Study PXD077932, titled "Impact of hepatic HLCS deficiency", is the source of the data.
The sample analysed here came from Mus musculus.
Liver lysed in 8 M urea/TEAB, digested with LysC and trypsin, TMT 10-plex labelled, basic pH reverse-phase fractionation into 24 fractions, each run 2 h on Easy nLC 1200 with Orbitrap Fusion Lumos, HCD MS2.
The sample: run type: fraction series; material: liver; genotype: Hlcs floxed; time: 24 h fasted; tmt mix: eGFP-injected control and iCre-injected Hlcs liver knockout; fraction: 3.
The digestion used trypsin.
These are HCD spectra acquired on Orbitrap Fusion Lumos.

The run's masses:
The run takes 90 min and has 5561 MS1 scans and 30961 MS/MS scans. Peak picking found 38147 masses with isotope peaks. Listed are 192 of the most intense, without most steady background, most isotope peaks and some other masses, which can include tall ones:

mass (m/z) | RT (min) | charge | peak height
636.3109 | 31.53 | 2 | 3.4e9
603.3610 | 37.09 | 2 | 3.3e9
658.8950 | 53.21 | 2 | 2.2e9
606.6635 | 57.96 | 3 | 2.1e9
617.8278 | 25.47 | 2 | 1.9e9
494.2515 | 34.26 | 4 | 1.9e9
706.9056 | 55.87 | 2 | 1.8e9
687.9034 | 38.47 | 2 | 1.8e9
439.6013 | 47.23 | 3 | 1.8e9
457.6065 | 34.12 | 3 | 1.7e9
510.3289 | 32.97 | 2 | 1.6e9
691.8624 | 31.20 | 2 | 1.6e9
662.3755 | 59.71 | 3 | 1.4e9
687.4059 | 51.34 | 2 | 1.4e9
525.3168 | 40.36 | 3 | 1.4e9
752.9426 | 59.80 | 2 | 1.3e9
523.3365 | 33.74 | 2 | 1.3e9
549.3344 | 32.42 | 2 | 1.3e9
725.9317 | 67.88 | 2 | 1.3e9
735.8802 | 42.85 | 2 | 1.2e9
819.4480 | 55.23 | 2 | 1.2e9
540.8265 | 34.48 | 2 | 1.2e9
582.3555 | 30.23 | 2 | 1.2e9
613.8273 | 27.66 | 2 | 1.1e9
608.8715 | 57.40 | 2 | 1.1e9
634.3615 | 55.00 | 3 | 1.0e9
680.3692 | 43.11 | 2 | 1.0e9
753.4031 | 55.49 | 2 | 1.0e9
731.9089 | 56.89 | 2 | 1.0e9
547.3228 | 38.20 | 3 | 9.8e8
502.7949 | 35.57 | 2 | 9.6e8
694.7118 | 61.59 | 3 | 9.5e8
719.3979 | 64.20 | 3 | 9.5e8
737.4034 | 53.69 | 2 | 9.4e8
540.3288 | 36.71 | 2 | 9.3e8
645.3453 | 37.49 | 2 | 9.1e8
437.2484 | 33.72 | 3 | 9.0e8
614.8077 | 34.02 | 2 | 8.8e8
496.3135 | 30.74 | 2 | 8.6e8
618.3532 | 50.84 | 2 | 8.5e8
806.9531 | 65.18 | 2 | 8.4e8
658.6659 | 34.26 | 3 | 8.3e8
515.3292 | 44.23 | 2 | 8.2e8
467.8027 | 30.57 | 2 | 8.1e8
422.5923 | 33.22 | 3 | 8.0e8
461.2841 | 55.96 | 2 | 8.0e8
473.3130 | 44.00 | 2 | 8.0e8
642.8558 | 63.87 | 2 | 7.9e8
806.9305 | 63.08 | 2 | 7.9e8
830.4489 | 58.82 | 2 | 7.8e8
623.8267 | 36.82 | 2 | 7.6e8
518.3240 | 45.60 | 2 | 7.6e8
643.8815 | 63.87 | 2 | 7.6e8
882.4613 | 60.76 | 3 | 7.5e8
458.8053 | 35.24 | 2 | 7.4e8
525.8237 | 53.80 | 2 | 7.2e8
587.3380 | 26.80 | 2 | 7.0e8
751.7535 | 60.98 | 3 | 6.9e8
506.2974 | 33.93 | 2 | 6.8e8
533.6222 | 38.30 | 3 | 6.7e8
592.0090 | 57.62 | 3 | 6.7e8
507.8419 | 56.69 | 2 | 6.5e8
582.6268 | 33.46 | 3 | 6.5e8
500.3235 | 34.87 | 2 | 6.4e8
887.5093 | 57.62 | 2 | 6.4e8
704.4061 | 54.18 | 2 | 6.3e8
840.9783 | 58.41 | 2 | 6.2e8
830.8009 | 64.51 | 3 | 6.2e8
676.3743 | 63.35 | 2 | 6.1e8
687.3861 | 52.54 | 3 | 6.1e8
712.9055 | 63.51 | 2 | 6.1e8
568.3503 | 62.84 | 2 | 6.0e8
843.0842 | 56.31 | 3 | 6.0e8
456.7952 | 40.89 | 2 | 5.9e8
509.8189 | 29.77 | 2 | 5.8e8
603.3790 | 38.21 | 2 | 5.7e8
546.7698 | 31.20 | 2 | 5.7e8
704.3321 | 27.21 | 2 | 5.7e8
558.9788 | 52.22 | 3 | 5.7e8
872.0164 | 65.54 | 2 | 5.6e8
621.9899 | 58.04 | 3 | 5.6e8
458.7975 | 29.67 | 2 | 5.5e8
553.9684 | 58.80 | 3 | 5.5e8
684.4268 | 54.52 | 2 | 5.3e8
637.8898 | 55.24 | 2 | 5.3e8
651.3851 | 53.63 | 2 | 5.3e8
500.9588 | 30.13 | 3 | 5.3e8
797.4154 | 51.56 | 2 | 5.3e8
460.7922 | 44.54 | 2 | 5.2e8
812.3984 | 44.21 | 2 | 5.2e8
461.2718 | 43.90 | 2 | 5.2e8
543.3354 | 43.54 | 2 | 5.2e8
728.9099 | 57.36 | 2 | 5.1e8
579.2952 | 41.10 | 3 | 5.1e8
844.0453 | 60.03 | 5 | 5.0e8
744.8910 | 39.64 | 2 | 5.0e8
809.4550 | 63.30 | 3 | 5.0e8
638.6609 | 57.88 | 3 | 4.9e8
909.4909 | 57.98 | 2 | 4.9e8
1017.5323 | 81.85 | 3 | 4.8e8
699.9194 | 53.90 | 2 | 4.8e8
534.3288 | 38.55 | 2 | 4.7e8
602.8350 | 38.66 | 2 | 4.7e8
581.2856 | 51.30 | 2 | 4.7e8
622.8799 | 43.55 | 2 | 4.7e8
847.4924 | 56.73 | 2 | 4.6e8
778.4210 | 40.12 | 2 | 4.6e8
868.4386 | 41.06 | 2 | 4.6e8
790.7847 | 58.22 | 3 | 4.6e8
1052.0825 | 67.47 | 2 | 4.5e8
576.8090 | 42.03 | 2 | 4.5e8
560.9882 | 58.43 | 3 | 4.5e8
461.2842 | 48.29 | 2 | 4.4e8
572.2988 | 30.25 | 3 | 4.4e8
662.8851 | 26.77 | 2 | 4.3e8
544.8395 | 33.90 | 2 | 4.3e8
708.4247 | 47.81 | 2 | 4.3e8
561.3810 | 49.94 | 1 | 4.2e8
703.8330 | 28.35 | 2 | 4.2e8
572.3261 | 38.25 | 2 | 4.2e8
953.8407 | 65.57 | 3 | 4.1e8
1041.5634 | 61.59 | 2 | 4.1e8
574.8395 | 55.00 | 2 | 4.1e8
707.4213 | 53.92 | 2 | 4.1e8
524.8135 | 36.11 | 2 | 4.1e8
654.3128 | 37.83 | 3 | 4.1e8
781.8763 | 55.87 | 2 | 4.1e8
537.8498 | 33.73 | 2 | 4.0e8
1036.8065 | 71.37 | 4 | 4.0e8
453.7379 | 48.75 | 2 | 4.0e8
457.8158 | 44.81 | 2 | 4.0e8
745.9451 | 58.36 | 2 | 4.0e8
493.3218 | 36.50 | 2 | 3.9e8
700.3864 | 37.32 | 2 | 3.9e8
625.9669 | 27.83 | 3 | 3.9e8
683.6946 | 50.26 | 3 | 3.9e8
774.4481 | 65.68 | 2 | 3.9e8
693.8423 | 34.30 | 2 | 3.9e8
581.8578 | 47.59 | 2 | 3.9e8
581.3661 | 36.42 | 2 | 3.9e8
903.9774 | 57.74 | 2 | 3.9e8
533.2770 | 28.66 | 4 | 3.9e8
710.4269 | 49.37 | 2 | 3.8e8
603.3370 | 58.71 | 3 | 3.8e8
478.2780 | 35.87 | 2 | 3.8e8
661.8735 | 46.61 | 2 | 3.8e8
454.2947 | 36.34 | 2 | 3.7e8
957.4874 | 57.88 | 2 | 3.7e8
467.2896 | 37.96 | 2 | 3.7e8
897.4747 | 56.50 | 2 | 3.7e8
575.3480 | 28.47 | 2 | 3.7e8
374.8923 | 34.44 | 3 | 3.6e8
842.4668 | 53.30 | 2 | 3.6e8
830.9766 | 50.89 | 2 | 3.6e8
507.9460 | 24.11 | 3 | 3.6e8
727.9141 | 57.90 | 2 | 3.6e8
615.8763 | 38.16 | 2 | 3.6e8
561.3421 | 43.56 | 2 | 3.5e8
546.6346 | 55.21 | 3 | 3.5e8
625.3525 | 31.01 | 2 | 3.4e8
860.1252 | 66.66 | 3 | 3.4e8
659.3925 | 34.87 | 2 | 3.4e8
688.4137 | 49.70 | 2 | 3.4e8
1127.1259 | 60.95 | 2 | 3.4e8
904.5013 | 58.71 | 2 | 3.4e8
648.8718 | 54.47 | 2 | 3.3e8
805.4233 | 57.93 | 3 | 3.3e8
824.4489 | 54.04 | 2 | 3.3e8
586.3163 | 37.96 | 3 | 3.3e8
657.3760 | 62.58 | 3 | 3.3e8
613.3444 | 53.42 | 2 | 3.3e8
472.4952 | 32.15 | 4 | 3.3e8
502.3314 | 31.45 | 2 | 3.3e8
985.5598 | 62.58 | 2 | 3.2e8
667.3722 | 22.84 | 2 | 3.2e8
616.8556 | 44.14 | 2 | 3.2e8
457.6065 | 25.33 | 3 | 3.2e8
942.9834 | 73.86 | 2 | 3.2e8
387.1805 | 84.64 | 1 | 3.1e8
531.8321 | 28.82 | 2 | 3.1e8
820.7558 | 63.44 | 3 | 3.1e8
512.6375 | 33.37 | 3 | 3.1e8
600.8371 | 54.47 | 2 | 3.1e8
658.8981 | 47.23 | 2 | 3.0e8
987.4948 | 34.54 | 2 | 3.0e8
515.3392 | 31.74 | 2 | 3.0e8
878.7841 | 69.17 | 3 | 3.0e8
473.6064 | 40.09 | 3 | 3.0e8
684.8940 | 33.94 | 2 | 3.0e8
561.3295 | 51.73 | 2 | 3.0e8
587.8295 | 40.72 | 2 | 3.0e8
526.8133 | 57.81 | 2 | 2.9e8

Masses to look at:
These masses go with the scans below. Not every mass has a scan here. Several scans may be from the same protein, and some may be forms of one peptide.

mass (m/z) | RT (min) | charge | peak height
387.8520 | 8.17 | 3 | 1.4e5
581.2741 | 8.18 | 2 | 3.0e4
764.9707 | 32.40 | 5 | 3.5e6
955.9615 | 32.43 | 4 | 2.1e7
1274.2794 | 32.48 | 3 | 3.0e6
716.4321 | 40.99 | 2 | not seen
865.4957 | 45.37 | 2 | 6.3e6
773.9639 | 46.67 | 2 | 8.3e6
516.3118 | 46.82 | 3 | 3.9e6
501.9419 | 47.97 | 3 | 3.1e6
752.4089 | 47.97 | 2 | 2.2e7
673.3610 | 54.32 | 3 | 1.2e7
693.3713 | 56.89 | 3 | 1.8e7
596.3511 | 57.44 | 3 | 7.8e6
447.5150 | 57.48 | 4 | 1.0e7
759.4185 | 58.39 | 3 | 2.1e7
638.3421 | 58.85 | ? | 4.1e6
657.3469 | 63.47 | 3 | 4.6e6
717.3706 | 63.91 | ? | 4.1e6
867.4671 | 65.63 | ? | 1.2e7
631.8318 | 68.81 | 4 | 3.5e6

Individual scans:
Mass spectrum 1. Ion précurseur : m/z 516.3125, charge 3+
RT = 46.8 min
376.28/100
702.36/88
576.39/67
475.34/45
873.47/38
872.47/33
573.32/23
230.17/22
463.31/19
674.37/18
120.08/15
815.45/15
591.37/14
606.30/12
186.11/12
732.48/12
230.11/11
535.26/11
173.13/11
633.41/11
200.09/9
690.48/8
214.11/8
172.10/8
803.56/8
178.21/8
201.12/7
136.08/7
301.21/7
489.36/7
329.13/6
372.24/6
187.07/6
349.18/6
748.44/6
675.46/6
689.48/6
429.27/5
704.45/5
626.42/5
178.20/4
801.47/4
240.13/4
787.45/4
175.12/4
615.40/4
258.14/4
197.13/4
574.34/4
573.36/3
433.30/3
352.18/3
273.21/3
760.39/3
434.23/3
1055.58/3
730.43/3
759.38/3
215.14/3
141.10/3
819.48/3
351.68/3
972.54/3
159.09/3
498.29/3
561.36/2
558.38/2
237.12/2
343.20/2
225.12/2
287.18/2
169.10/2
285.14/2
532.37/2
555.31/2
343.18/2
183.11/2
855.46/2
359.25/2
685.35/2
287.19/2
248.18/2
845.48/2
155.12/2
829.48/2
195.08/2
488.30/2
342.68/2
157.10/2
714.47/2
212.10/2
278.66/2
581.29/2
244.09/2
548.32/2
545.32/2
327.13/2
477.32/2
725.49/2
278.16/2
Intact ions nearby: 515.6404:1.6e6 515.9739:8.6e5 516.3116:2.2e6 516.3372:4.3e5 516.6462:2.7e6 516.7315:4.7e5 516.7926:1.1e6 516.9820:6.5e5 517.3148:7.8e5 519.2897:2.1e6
Call: (+229.16)-AAGSGELGVTVK(+229.16)
Probability: 0.99
Next best: none found
Protein: Filamin-B (Flnb, Q80X90)
Fragment annotation:
ion	m/z
int(GV)	157.10
int(VT-CO)	173.13
int(VT-H2O)	183.11
int(GE)	187.07
int(VT)	201.12
whole tag	230.17
int(GVT-H2O)	240.13
int(GVT)	258.14
a1	273.21
b1	301.21
y1-NH3	359.25
b2	372.24
y1	376.28
b3	429.27
y2	475.34
b4-H2O	498.29
a5	545.32
b5-H2O	555.31
y3-H2O	558.38
b5	573.32
y3	576.39
a6	674.37
y4	675.46
b6	702.36
y5-H2O	714.47
y5	732.48
a7	787.45
b7	815.45
b8	872.47

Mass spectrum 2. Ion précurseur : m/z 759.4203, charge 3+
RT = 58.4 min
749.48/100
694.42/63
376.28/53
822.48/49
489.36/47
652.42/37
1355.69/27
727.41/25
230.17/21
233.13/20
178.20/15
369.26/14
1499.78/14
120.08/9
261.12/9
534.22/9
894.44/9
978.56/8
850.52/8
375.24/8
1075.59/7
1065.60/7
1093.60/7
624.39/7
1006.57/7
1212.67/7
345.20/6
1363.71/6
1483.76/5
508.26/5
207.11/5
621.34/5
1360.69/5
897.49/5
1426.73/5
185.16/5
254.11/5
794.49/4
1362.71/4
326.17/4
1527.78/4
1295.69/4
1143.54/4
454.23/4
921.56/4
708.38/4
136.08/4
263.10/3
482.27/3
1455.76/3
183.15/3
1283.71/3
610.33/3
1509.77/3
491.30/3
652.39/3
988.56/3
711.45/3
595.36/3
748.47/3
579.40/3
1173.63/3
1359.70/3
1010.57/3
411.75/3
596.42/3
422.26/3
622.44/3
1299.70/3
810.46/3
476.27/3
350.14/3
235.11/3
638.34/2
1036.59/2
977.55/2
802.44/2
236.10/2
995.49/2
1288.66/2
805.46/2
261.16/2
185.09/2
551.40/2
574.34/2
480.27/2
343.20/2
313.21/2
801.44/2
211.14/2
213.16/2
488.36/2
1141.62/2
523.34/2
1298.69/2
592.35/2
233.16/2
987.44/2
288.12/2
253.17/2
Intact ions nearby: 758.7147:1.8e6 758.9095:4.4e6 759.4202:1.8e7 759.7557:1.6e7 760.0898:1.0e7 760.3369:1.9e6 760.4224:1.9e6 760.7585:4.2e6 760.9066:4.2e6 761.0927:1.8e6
Call: VIRPLDQPSSFDATPYIK(+229.16)
Probability: 0.99
Next best: none found
Protein: Cullin-associated NEDD8-dissociated protein 1 (Cand1, Q6ZQ38)
Fragment annotation:
ion	m/z
imm(F)	120.08
imm(Y)	136.08
int(PL-CO)	183.15
int(PS)	185.09
a2	185.16
int(SF-CO)	207.11
int(PL)	211.14
b2	213.16
whole tag	230.17
int(PY-CO)	233.13
int(SF)	235.11
int(PY)	261.12
int(FD)	263.10
int(DAT)	288.12
int(PLD)	326.17
int(SFD)	350.14
b3	369.26
y4(2+)	375.24
y1	376.28
b7(2+)	411.75
int(PLDQ)	454.23
int(RPLD)	482.27
y2	489.36
int(PSSFD)	534.22
a5	551.40
b5	579.40
y3	652.42
b6	694.42
y4	749.48
a7	794.49
b7-NH3	805.46
b7	822.48
y5	850.52
y6	921.56
b9-H2O	988.56
b9	1006.57
y7	1036.59
a10	1065.60
b10-H2O	1075.59
b10	1093.60
b12	1355.69
b13	1426.73
a14	1499.78
b14-H2O	1509.77
b14	1527.78

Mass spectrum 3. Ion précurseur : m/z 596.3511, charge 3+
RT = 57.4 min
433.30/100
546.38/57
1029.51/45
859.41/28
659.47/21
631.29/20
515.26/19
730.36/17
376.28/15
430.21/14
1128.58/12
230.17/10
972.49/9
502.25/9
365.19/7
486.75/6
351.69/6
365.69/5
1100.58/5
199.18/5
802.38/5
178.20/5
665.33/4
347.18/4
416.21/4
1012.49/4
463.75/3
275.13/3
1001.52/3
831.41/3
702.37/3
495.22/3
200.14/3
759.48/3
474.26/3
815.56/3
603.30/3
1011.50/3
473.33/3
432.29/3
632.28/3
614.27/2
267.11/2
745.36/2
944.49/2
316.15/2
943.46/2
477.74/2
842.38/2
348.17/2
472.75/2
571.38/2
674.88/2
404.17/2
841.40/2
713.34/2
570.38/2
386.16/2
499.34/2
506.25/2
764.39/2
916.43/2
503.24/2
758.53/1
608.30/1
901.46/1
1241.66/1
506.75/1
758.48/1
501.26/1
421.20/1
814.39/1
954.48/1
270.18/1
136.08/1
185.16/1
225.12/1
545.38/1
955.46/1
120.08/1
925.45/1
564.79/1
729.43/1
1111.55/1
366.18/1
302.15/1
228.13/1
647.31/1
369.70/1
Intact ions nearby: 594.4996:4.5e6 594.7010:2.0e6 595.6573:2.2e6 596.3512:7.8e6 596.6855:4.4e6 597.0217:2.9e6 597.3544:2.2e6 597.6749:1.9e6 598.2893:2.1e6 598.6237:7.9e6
Call: NLHHEVELGVLLGK(+229.16)
Probability: 0.99
Next best: none found
Protein: Oxaloacetate tautomerase FAHD1, mitochondrial (Fahd1, Q8R0F8)
Fragment annotation:
ion	m/z
a2	200.14
b2	228.13
whole tag	230.17
int(HE)	267.11
int(LGV)	270.18
int(HH)	275.13
b5(2+)	316.15
b3-H2O	347.18
b3-NH3	348.17
b3	365.19
b6(2+)	365.69
int(HEV)	366.18
y1	376.28
int(HHE-H2O)	386.16
int(HHE)	404.17
b7-H2O(2+)	421.20
b7(2+)	430.21
y2	433.30
a4	474.26
b8-H2O(2+)	477.74
b8(2+)	486.75
int(HEVE)	495.22
b4	502.25
int(HHEV)	503.24
b9-H2O(2+)	506.25
b9-NH3(2+)	506.75
b9(2+)	515.26
y3	546.38
b10(2+)	564.79
a5	603.30
b5-NH3	614.27
b5	631.29
y4	659.47
a6	702.37
b6-NH3	713.34
b6	730.36
y5	758.53
y6	815.56
a7	831.41
b7-H2O	841.40
b7-NH3	842.38
b7	859.41
a8	944.49
b8-H2O	954.48
b8-NH3	955.46
b8	972.49
a9	1001.52
b9-H2O	1011.50
b9-NH3	1012.49
b9	1029.51
a10	1100.58
b10-NH3	1111.55
b10	1128.58
b11	1241.66

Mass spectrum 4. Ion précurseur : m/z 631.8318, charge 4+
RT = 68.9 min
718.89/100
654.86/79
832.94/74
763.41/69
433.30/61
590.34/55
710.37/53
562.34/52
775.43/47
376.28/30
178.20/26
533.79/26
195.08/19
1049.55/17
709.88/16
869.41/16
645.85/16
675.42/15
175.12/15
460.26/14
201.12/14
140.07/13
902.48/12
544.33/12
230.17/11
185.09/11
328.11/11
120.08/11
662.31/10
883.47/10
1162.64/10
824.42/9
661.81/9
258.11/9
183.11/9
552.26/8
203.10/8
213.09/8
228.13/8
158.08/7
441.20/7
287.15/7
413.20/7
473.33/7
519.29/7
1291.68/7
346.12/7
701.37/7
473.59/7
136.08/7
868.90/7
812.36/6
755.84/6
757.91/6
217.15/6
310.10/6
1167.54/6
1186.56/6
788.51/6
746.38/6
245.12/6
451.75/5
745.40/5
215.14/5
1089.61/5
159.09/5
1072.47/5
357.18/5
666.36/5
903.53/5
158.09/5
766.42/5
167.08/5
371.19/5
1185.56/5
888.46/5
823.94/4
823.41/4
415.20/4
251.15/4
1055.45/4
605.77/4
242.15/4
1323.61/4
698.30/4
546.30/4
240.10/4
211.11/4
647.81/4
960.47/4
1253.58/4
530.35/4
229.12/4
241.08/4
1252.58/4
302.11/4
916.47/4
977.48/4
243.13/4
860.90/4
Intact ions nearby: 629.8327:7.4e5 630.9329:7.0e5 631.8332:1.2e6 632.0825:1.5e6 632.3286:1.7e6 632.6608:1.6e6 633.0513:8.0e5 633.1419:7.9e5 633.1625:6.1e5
Call: LNEQYEHASIHLWDLLEGK(+229.16)
Probability: 0.99
Next best: none found
Protein: Caprin-1 (Caprin1, Q60865)
Fragment annotation:
ion	m/z
imm(Y)	136.08
imm(W)	159.09
b2-NH3	211.11
y2(2+)	217.15
b2	228.13
whole tag	230.17
b3	357.18
y1	376.28
y2	433.30
y3-H2O	544.33
y3	562.34
b11(2+)	661.81
b11(2+) 13C	662.31
y4	675.42
y5	788.51
b14(2+)	868.90
y6	903.53
b9	1072.47
y7	1089.61
b10-H2O	1167.54
b10	1185.56
b10 13C	1186.56

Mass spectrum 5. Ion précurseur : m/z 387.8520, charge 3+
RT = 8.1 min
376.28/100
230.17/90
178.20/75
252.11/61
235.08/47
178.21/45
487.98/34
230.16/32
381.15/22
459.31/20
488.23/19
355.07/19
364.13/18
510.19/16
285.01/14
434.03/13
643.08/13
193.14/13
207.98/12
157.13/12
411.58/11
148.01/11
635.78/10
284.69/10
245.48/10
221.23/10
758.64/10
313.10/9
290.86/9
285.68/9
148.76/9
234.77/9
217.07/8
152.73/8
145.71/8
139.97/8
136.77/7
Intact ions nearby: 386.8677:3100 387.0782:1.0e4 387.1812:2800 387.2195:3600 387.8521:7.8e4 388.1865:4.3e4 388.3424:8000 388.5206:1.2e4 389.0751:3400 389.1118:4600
Call: NHEEEM(+15.99)K(+229.16)
Probability: 0.98
Next best: none found
Protein: Keratin, type I cytoskeletal 10 (KRT10, P13645, Homo sapiens) (or a close relative), a common contaminant
Fragment annotation:
ion	m/z
whole tag	230.17
b2-NH3	235.08
b2	252.11
b3-NH3	364.13
y1	376.28
b3	381.15
y2-CH4SO	459.31
b4	510.19

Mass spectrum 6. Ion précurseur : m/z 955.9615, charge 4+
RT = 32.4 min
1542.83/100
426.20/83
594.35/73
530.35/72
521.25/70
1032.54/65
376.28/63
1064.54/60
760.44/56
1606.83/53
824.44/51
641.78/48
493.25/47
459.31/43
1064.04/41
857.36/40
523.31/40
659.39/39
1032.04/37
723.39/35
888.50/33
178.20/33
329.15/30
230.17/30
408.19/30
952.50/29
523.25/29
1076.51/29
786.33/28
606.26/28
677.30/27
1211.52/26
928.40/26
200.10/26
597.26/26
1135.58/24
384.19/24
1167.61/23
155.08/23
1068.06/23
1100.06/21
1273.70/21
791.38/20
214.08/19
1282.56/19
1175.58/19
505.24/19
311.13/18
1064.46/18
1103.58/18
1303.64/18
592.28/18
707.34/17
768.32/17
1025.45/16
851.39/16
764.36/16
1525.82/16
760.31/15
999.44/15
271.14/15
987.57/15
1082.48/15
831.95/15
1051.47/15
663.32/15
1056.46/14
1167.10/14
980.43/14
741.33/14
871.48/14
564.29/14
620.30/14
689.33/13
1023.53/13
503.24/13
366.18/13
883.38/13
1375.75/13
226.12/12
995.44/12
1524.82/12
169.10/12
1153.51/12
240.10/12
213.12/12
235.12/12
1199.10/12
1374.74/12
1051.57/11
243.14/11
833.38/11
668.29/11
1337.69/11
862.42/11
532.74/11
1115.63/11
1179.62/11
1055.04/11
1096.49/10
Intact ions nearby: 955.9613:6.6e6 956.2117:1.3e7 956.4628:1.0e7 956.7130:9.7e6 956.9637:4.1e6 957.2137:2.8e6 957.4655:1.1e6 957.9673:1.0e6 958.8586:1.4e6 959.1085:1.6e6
Call: SSGPPPPSGSSGSEAAAGAAAPASQHPATGTGAVQTEAM(+15.99)K(+229.16)
Probability: 0.99
Next best: none found
Protein: Caprin-1 (Caprin1, Q60865)
Fragment annotation:
ion	m/z
int(AAG)	200.10
b3-H2O	214.08
whole tag	230.17
int(AAAG)	271.14
b4-H2O	311.13
b4	329.15
y1	376.28
int(PASQ)	384.19
b5-H2O	408.19
b5	426.20
y2-CH4SO	459.31
b6-H2O	505.24
int(PASQH)	521.25
b6	523.25
y2	523.31
y3-CH4SO	530.35
y3	594.35
b7	620.30
y4-CH4SO	659.39
b8-H2O	689.33
b8	707.34
y4	723.39
y5-CH4SO	760.44
b9	764.36
y5	824.44
b10-H2O	833.38
b10	851.39
y6-CH4SO	888.50
y6	952.50
y7-CH4SO	987.57
b12	995.44
y19-CH4SO(2+)	1032.04
y19-CH4SO(2+) 13C	1032.54
y7	1051.57
y19-H2O(2+)	1055.04
y19(2+)	1064.04
b13-H2O	1064.46
y19(2+) 13C	1064.54
b13	1082.48
y9-CH4SO	1115.63
y23-CH4SO(2+)	1167.10
y23-CH4SO(2+) 13C	1167.61
y9	1179.62
y23(2+)	1199.10
b14	1211.52
y11-CH4SO	1273.70
b15	1282.56
y11	1337.69
y12-CH4SO	1374.74
y12-CH4SO 13C	1375.75
y14-CH4SO	1542.83
y14	1606.83

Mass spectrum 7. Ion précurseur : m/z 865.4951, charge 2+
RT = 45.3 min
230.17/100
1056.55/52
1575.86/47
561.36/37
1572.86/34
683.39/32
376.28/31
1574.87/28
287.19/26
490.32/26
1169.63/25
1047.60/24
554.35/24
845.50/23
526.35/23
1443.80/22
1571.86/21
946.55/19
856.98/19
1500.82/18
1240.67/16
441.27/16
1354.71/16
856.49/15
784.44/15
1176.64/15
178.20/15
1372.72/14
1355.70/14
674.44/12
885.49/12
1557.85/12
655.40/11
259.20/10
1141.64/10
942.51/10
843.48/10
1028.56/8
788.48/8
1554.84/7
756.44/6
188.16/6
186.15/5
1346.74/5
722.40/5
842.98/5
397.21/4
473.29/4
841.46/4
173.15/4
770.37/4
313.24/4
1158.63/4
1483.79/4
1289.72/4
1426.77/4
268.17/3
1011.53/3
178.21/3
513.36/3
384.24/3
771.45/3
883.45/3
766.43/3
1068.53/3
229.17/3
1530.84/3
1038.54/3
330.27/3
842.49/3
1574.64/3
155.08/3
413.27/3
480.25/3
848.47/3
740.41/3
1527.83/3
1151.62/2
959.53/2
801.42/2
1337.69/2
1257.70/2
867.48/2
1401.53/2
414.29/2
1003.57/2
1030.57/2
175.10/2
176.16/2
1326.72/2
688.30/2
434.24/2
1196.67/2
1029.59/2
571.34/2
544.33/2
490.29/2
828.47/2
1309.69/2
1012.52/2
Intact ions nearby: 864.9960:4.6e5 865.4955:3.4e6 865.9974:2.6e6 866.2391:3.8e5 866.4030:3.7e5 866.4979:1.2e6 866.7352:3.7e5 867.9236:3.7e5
Call: (+229.16)-GPGLETTGNIANK(+229.16)
Probability: 0.99
Next best: none found
Protein: Filamin-B (Flnb, Q80X90)
Fragment annotation:
ion	m/z
int(PG)	155.08
whole tag	230.17
a1	259.20
int(PGL)	268.17
b1	287.19
y1	376.28
b2	384.24
int(PGLE)	397.21
a3	413.27
b3	441.27
y2-NH3	473.29
y2	490.32
a4	526.35
y3-NH3	544.33
b4	554.35
y3	561.36
a5	655.40
y4	674.44
b5	683.39
y12(2+)	722.40
a6	756.44
b6-H2O	766.43
y5-NH3	771.45
b6	784.44
y5	788.48
y6-NH3	828.47
y6	845.50
parent-H2O(2+)	856.49
parent-NH3(2+)	856.98
b7-H2O	867.48
b7	885.49
b8	942.51
y7	946.55
a9	1028.56
y8-H2O	1029.59
y8-NH3	1030.57
b9-H2O	1038.54
y8	1047.60
b9	1056.55
a10	1141.64
b10-H2O	1151.62
y9-H2O	1158.63
b10	1169.63
y9	1176.64
b11	1240.67
y10	1289.72
a12	1326.72
b12-NH3	1337.69
y11	1346.74
b12	1354.71
y12-NH3	1426.77
y12	1443.80

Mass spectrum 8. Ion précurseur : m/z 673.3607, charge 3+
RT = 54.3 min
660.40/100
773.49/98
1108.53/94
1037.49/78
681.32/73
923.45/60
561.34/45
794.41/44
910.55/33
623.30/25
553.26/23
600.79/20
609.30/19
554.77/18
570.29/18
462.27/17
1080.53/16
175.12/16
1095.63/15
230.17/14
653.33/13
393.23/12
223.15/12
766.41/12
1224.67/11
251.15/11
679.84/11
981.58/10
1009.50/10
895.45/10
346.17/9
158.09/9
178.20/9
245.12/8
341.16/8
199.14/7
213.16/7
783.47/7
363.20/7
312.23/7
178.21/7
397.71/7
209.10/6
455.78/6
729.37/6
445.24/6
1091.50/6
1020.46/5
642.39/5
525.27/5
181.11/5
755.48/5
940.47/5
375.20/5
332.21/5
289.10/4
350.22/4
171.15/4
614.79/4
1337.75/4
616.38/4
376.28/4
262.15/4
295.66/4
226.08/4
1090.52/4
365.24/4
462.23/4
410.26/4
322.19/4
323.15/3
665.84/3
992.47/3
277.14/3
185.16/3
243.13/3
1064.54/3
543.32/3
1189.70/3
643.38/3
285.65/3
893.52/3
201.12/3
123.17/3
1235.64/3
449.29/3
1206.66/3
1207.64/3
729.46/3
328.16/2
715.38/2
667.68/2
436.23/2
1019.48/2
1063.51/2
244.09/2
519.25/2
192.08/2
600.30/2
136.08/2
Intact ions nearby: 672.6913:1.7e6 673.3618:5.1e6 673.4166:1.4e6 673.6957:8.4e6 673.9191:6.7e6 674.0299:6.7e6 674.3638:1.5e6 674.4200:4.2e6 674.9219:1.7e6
Call: (+229.16)-YC(+57.02)QLENAHLVVVTSR
Probability: 0.99
Next best: none found
Protein: Asialoglycoprotein receptor 1 (Asgr1, P34927)
Fragment annotation:
ion	m/z
imm(Y)	136.08
y1-NH3	158.09
int(VV-CO)	171.15
y1	175.12
int(AH-CO)	181.11
int(LV-CO)	185.16
int(VV)	199.14
int(VT)	201.12
int(AH)	209.10
int(LV)	213.16
int(HL-CO)	223.15
int(EN-H2O)	226.08
whole tag	230.17
int(LE)	243.13
int(EN)	244.09
y2-NH3	245.12
int(HL)	251.15
y2	262.15
int(C(+57.02)Q)	289.10
int(LVV)	312.23
int(AHL)	322.19
int(NAH)	323.15
y3-NH3	346.17
int(HLV)	350.22
y3	363.20
a1	365.24
b1	393.23
int(NAHL)	436.23
y4-NH3	445.24
int(HLVV)	449.29
y8(2+)	455.78
y4	462.27
a2	525.27
y5-H2O	543.32
b2	553.26
y5	561.34
b8-NH3(2+)	614.79
b8(2+)	623.30
y6-H2O	642.39
y6-NH3	643.38
a3	653.33
y6	660.40
parent-NH3(3+)	667.68
b9(2+)	679.84
b3	681.32
b10(2+)	729.37
y7-H2O	755.48
a4	766.41
y7	773.49
b4	794.41
y8-NH3	893.52
a5	895.45
y8	910.55
b5	923.45
y9	981.58
a6	1009.50
b6-H2O	1019.48
b6-NH3	1020.46
b6	1037.49
a7	1080.53
b7-H2O	1090.52
b7-NH3	1091.50
y10	1095.63
b7	1108.53
y11-H2O	1206.66
y11-NH3	1207.64
y11	1224.67
y12	1337.75

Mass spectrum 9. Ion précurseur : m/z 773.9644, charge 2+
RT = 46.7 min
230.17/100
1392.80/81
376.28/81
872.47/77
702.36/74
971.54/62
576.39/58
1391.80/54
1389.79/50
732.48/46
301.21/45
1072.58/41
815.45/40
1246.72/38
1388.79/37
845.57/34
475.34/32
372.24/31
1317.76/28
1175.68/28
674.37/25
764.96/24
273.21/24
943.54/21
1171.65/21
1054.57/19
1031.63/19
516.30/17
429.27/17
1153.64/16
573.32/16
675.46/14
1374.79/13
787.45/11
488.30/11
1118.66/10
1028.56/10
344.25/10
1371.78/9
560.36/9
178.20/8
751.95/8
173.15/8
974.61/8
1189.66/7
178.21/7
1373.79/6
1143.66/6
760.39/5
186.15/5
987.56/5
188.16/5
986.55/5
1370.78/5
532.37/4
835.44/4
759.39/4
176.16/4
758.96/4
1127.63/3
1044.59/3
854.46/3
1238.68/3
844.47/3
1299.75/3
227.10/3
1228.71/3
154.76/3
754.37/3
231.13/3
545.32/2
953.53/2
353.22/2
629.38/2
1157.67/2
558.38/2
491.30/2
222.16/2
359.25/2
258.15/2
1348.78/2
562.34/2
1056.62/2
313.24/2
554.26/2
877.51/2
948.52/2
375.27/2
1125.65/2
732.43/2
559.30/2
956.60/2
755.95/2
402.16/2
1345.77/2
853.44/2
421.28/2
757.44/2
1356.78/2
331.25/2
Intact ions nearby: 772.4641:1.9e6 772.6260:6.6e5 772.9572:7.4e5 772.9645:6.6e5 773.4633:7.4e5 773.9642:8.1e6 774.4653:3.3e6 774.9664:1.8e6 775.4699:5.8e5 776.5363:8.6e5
Same neutral mass as scan 1, at another charge and at about the same time. Recurring here: scan 1's b6, b7, b8, y1, y2, y3, y4 and y5.
Call: (+229.16)-AAGSGELGVTVK(+229.16)
Probability: 0.99
Next best: none found
Protein: Filamin-B (Flnb, Q80X90)
Fragment annotation:
ion	m/z
whole tag	230.17
int(GVT)	258.15
a1	273.21
b1	301.21
a2	344.25
y1-NH3	359.25
b2	372.24
y1	376.28
b3	429.27
y2	475.34
a4	488.30
b4	516.30
a5	545.32
y3-H2O	558.38
b5	573.32
y3	576.39
a6	674.37
y4	675.46
b6	702.36
y5	732.48
parent-H2O(2+)	764.96
a7	787.45
b7	815.45
a8	844.47
y6	845.57
b8-H2O	854.46
b8	872.47
a9	943.54
b9-H2O	953.53
y7-H2O	956.60
b9	971.54
y7	974.61
y8	1031.63
a10	1044.59
b10-H2O	1054.57
b10	1072.58
y9	1118.66
a11	1143.66
b11-H2O	1153.64
y10-H2O	1157.67
b11	1171.65
y10	1175.68
y11-H2O	1228.71
y11	1246.72

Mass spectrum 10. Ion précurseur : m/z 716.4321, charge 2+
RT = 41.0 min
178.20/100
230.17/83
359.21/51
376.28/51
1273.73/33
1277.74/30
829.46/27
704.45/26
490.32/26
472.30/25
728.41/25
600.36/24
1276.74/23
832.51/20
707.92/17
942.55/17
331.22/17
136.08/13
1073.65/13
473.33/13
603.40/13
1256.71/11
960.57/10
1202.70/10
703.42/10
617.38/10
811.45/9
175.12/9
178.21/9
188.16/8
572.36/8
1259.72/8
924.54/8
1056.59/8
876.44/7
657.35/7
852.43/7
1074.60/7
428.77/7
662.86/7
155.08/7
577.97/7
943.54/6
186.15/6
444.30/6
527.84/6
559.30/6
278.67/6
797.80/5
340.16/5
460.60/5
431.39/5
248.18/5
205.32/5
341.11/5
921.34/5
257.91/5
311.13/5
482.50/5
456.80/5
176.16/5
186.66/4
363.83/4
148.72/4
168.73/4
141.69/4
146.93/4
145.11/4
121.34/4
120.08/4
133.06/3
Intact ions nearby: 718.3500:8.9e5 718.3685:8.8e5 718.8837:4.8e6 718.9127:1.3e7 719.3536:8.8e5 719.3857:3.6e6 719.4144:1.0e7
Call: (+229.16)-ELQQTINK(+229.16)
Probability: 0.99
Next best: none found
Protein: Kinetochore protein NDC80 homolog (Ndc80, Q9D0F1) (or a close relative)
Fragment annotation:
ion	m/z
whole tag	230.17
a1	331.22
b1	359.21
y1	376.28
a2	444.30
b2	472.30
y2	490.32
a3	572.36
b3	600.36
y3	603.40
y4	704.45
parent-NH3(2+)	707.92
b4	728.41
b5-H2O	811.45
b5	829.46
y5	832.51
b6-H2O	924.54
b6	942.55
y6-NH3	943.54
y6	960.57
b7	1056.59
y7	1073.65

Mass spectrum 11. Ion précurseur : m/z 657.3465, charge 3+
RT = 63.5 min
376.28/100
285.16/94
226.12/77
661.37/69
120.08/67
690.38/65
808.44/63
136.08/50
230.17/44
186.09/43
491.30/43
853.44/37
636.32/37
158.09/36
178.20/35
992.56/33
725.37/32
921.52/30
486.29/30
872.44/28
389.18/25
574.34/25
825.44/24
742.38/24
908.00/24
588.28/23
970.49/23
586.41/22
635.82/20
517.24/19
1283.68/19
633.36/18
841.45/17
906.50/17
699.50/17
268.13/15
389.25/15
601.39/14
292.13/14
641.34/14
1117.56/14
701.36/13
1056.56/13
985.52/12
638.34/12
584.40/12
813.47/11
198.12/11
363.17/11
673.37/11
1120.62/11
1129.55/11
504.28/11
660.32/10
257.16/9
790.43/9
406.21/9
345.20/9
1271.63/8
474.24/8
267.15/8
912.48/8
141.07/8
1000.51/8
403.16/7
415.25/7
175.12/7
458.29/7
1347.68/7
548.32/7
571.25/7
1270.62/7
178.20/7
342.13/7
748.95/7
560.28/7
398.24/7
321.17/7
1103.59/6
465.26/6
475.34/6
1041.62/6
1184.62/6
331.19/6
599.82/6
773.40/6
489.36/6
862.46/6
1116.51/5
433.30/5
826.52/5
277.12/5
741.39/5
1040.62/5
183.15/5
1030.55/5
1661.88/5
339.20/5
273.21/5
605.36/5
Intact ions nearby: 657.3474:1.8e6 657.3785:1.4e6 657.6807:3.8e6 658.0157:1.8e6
Call: NAVIPQYQALFSM(+15.99)DK(+229.16)
Probability: 0.99
Next best: none found
Protein: ATP-dependent clpX-like chaperone, mitochondrial (Clpx, Q9JHS4)
Fragment annotation:
ion	m/z
imm(F)	120.08
imm(Y)	136.08
a2	158.09
b2	186.09
whole tag	230.17
a3	257.16
b3-H2O	267.15
b3-NH3	268.13
b3	285.16
int(IPQ)	339.20
int(YQA)	363.17
y1	376.28
int(PQY)	389.18
b4	398.24
y2	491.30
int(PQYQ)	517.24
y3-CH4SO	574.34
int(PQYQA)	588.28
y3	638.34
y4-CH4SO	661.37
int(PQYQAL)	701.36
y4	725.37
y5-CH4SO	808.44
y5	872.44
y6-CH4SO	921.52
b9	985.52
y7-CH4SO	992.56
y7	1056.56
y8-CH4SO	1120.62
y8	1184.62
y9-CH4SO	1283.68
y9	1347.68

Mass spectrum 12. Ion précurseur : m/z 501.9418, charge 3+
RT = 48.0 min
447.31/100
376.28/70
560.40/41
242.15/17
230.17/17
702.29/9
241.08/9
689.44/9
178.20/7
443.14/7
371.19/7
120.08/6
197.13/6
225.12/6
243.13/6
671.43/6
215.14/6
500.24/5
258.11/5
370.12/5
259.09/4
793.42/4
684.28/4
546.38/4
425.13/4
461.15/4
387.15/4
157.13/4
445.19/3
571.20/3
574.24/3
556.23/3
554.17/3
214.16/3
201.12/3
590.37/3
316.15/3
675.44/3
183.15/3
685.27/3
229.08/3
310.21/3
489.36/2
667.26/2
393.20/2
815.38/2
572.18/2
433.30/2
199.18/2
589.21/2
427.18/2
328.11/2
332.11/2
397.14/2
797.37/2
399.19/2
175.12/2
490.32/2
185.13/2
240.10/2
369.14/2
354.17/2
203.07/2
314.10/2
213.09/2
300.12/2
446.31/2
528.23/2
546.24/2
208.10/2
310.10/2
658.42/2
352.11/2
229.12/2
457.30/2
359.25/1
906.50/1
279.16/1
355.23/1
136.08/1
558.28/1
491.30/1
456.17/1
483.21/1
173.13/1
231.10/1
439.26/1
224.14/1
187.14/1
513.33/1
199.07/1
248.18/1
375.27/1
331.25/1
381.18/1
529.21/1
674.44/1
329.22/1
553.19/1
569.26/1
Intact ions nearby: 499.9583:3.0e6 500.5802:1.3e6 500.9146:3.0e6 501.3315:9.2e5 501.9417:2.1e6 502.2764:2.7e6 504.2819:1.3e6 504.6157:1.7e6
Call: LQEESDLELAK(+229.16)
Probability: 0.99
Next best: none found
Protein: Eukaryotic translation initiation factor 3 subunit J-A (Eif3j1, Q3UGC7) (or a close relative)
Fragment annotation:
ion	m/z
int(LA-CO)	157.13
int(LA)	185.13
int(DL-CO)	201.12
int(SD)	203.07
a2	214.16
int(LE-CO)	215.14
b2-H2O	224.14
b2-NH3	225.12
int(DL)	229.12
whole tag	230.17
int(EE-CO)	231.10
int(QE-H2O)	240.10
int(EE-H2O)	241.08
b2	242.15
int(LE)	243.13
int(QE)	258.11
int(EE)	259.09
int(ESD-H2O)	314.10
int(SDL)	316.15
int(ESD)	332.11
b3-NH3	354.17
y1-NH3	359.25
int(QEE-H2O)	369.14
b3	371.19
y1	376.28
int(QEE)	387.15
int(ESDL)	445.19
y2	447.31
int(EESD)	461.15
b4-NH3	483.21
b4	500.24
y3	560.40
b5-H2O	569.26
y4-H2O	671.43
b6-H2O	684.28
b6-NH3	685.27
y4	689.44
b6	702.29
b7-H2O	797.37
b7	815.38

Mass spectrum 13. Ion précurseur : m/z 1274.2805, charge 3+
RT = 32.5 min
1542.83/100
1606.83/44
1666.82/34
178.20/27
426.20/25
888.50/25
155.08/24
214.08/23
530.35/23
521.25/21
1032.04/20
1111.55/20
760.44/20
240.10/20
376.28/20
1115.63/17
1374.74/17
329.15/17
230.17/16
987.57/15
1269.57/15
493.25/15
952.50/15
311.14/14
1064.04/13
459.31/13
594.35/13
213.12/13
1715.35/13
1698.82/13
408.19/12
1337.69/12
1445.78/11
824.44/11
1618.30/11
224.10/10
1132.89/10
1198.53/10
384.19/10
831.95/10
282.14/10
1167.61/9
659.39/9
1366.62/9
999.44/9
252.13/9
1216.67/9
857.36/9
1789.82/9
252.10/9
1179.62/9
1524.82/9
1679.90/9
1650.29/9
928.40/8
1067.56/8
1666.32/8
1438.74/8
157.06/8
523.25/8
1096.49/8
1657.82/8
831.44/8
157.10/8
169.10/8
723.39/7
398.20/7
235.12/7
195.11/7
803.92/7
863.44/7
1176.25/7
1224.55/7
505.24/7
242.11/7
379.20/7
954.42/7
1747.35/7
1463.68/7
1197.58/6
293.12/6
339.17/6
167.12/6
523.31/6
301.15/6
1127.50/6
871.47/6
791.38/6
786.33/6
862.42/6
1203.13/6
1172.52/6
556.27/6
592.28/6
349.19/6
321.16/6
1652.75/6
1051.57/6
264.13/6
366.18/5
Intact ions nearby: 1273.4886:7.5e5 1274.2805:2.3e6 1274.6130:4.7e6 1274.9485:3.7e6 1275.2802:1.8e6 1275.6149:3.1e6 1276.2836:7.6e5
Same neutral mass as scan 6, at another charge and at about the same time. The peaks in common include that scan's y4, y5, y6, y7, y9, y11, y14 and y19(2+).
Call: SSGPPPPSGSSGSEAAAGAAAPASQHPATGTGAVQTEAM(+15.99)K(+229.16)
Probability: 0.90
Next best: none found
Protein: Caprin-1 (Caprin1, Q60865)
Fragment annotation:
ion	m/z
b2-H2O	157.06
b3-H2O	214.08
int(SGP-H2O)	224.10
whole tag	230.17
int(SGP)	242.11
int(GPP)	252.13
int(PPS-H2O)	264.13
int(PPS)	282.14
a4	301.15
b4-H2O	311.14
b4	329.15
int(SGPP)	339.17
int(GPPP)	349.19
y1	376.28
int(PPPS)	379.20
int(PASQ)	384.19
a5	398.20
b5-H2O	408.19
b5	426.20
y2-CH4SO	459.31
b6-H2O	505.24
int(PASQH)	521.25
b6	523.25
y2	523.31
y3-CH4SO	530.35
y3	594.35
y4-CH4SO	659.39
y4	723.39
y5-CH4SO	760.44
y14(2+)	803.92
y5	824.44
y15-H2O(2+)	863.44
y6-CH4SO	888.50
y6	952.50
y7-CH4SO	987.57
y19-CH4SO(2+)	1032.04
y7	1051.57
y19(2+)	1064.04
y9-CH4SO	1115.63
y9	1179.62
y10-CH4SO	1216.67
y11	1337.69
y12-CH4SO	1374.74
y12	1438.74
y13-CH4SO	1445.78
y14-CH4SO	1542.83
y14	1606.83
y15-CH4SO	1679.90

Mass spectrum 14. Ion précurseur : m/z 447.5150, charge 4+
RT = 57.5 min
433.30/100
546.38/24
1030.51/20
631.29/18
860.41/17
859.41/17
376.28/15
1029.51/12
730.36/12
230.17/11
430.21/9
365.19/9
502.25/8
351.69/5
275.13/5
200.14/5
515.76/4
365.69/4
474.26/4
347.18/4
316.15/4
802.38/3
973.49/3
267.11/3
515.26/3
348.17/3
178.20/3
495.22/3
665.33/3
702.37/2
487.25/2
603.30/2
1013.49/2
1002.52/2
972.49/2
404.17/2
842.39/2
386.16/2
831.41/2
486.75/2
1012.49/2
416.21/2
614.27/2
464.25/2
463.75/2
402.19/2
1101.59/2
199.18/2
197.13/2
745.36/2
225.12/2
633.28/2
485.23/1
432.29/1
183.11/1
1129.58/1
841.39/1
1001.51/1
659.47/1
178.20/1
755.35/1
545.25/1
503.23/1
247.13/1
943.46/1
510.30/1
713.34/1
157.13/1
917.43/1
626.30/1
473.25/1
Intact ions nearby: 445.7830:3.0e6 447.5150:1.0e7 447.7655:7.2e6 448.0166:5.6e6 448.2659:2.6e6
Same neutral mass as scan 3, in a different charge state and at about the same time. Recurring here: that scan's b8, b8(2+), b9, b9(2+), y1, y2, y3 and y4.
Call: NLHHEVELGVLLGK(+229.16)
Probability: 0.99
Next best: none found
Protein: Oxaloacetate tautomerase FAHD1, mitochondrial (Fahd1, Q8R0F8)
Fragment annotation:
ion	m/z
a2	200.14
whole tag	230.17
int(HH-CO)	247.13
int(HE)	267.11
int(HH)	275.13
b5(2+)	316.15
b3-H2O	347.18
b3-NH3	348.17
b3	365.19
b6(2+)	365.69
y1	376.28
int(HHE-H2O)	386.16
int(HHE)	404.17
b7(2+)	430.21
y2	433.30
a4	474.26
b4-NH3	485.23
b8(2+)	486.75
b8(2+) 13C	487.25
int(HEVE)	495.22
b4	502.25
int(HHEV)	503.23
b9(2+)	515.26
y3	546.38
a5	603.30
b5-NH3	614.27
b5	631.29
y4	659.47
a6	702.37
b6-NH3	713.34
b6	730.36
a7	831.41
b7-H2O	841.39
b7-NH3	842.39
b7	859.41
b7 13C	860.41
b8	972.49
a9	1001.51
b9-NH3	1012.49
b9-NH3 13C	1013.49
b9	1029.51

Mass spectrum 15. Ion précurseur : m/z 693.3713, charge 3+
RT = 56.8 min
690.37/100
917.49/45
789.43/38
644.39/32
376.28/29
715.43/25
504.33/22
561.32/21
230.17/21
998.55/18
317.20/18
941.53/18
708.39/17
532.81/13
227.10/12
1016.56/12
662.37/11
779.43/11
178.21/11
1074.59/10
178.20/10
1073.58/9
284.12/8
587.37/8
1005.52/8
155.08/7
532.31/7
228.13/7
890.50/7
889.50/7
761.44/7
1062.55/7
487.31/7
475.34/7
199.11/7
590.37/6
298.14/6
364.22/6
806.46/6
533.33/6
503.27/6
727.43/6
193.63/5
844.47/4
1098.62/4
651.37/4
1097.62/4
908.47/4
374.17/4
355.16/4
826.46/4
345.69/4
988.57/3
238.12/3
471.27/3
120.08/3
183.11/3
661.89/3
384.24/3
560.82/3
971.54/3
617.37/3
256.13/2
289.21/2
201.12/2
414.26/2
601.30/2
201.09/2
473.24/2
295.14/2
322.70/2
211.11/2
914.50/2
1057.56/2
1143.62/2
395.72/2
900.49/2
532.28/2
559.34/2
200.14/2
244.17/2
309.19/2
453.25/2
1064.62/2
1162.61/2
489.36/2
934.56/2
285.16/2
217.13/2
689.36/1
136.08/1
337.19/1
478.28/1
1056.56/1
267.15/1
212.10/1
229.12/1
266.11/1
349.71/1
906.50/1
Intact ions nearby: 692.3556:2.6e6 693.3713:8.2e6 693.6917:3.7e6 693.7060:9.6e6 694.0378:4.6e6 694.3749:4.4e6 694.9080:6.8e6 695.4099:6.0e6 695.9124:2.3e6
Call: (+229.16)-SPFEVQVGPEAGM(+15.99)QK(+229.16)
Probability: 0.99
Next best: none found
Protein: Filamin-B (Flnb, Q80X90)
Fragment annotation:
ion	m/z
imm(F)	120.08
int(GP)	155.08
int(PE-CO)	199.11
int(VQ-CO)	200.14
int(EA)	201.09
int(EV-CO)	201.12
int(EV-H2O)	211.11
int(PE)	227.10
int(VQ)	228.13
int(EV)	229.12
whole tag	230.17
int(GPE-H2O)	266.11
int(GPE)	284.12
int(QVG)	285.16
a1	289.21
int(PEA)	298.14
b1	317.20
int(GPEA)	355.16
int(PFE)	374.17
y1	376.28
b2	414.26
y7-CH4SO(2+)	471.27
int(PFEV)	473.24
y2-NH3	487.31
y7(2+)	503.27
y2	504.33
a3	533.33
b3	561.32
y3-CH4SO	587.37
int(PFEVQ)	601.30
y4-CH4SO	644.39
y3	651.37
a4	662.37
b4	690.37
y4	708.39
y5-CH4SO	715.43
a5	761.44
y5	779.43
b5	789.43
y6-CH4SO	844.47
a6	889.50
a6 13C	890.50
y6	908.47
b6	917.49
y7-CH4SO	941.53
a7	988.57
b7-H2O	998.55
y7	1005.52
b7	1016.56
b8-NH3	1056.56
y8	1062.55
b8	1073.58
b8 13C	1074.59
y9-CH4SO	1097.62
y9-CH4SO 13C	1098.62

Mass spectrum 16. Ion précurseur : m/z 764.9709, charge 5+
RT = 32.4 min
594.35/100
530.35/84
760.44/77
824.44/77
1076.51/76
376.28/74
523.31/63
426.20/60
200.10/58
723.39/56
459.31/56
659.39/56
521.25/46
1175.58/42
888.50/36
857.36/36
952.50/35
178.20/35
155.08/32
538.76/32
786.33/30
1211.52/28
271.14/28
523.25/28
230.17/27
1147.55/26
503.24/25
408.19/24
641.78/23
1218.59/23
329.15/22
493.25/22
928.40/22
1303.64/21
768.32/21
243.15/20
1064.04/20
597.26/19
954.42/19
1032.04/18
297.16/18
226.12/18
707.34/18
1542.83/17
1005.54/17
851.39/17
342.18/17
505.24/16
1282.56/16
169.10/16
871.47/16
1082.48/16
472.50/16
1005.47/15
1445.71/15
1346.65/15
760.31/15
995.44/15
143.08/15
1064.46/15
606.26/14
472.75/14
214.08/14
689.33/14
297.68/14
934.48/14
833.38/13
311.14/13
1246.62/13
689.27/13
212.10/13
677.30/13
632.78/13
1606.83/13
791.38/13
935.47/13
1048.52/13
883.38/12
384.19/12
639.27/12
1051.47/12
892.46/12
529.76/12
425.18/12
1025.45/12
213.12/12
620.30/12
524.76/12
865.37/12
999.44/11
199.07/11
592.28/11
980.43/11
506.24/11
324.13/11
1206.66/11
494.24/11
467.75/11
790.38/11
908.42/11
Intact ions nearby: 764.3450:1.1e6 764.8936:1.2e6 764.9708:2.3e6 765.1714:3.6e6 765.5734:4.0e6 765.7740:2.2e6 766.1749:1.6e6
Same neutral mass as scan 6, in a different charge state and at about the same time. The peaks in common include scan 6's y1, y2, y3, y4, y5, y6, y14 and y19(2+).
Call: SSGPPPPSGSSGSEAAAGAAAPASQHPATGTGAVQTEAM(+15.99)K(+229.16)
Probability: 0.90
Next best: none found
Protein: Caprin-1 (Caprin1, Q60865)
Fragment annotation:
ion	m/z
int(AAG)	200.10
b3-H2O	214.08
whole tag	230.17
int(AAAG)	271.14
y3(2+)	297.68
b4-H2O	311.14
b4	329.15
y1	376.28
int(PASQ)	384.19
b5-H2O	408.19
b5	426.20
y2-CH4SO	459.31
y6-H2O(2+)	467.75
b6-H2O	505.24
int(PASQH)	521.25
b6	523.25
y2	523.31
y3-CH4SO	530.35
y3	594.35
b7	620.30
y4-CH4SO	659.39
b8	707.34
y4	723.39
y5-CH4SO	760.44
y5	824.44
b10-H2O	833.38
b10	851.39
y6-CH4SO	888.50
y6-H2O	934.48
y6-NH3	935.47
y6	952.50
b12	995.44
y19-CH4SO(2+)	1032.04
y19(2+)	1064.04
b13-H2O	1064.46
b13	1082.48
b14	1211.52
b15	1282.56
y14-CH4SO	1542.83
y14	1606.83

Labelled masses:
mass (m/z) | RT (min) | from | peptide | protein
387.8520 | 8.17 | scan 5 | NHEEEM(+15.99)K(+229.16) | KRT10 of Homo sapiens (or a close relative), a contaminant
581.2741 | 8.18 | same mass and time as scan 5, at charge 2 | NHEEEM(+15.99)K(+229.16) | KRT10 of Homo sapiens (or a close relative), a contaminant
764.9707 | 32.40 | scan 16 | SSGPPPPSGSSGSEAAAGAAAPASQHPATGTGAVQTEAM(+15.99)K(+229.16) | Caprin1
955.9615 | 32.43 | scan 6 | SSGPPPPSGSSGSEAAAGAAAPASQHPATGTGAVQTEAM(+15.99)K(+229.16) | Caprin1
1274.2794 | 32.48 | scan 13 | SSGPPPPSGSSGSEAAAGAAAPASQHPATGTGAVQTEAM(+15.99)K(+229.16) | Caprin1
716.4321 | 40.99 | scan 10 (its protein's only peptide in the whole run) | (+229.16)-ELQQTINK(+229.16) | Ndc80 (or a close relative) (rests on one peptide)
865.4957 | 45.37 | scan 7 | (+229.16)-GPGLETTGNIANK(+229.16) | Flnb
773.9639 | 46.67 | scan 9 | (+229.16)-AAGSGELGVTVK(+229.16) | Flnb
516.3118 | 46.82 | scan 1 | (+229.16)-AAGSGELGVTVK(+229.16) | Flnb
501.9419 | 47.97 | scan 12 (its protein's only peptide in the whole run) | LQEESDLELAK(+229.16) | Eif3j1 (or a close relative) (rests on one peptide)
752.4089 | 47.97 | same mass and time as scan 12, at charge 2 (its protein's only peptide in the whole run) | LQEESDLELAK(+229.16) | Eif3j1 (or a close relative) (rests on one peptide)
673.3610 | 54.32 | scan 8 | (+229.16)-YC(+57.02)QLENAHLVVVTSR | Asgr1
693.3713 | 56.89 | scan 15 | (+229.16)-SPFEVQVGPEAGM(+15.99)QK(+229.16) | Flnb
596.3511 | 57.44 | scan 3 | NLHHEVELGVLLGK(+229.16) | Fahd1
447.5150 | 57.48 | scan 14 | NLHHEVELGVLLGK(+229.16) | Fahd1
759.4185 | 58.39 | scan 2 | VIRPLDQPSSFDATPYIK(+229.16) | Cand1
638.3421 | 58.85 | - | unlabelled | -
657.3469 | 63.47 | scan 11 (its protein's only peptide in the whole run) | NAVIPQYQALFSM(+15.99)DK(+229.16) | Clpx (rests on one peptide)
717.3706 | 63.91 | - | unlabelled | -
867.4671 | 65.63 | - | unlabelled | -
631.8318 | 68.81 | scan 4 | LNEQYEHASIHLWDLLEGK(+229.16) | Caprin1

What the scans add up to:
- Scans 1, 7, 9 and 15: 3 peptides of Filamin-B (Flnb, Q80X90). These scans cover residues 361-373, 481-492 and 537-551 of its 2602 residues.
- Scans 4, 6, 13 and 16: 2 peptides of Caprin-1 (Caprin1, Q60865). These scans cover residues 14-53 and 201-219 of its 707 residues.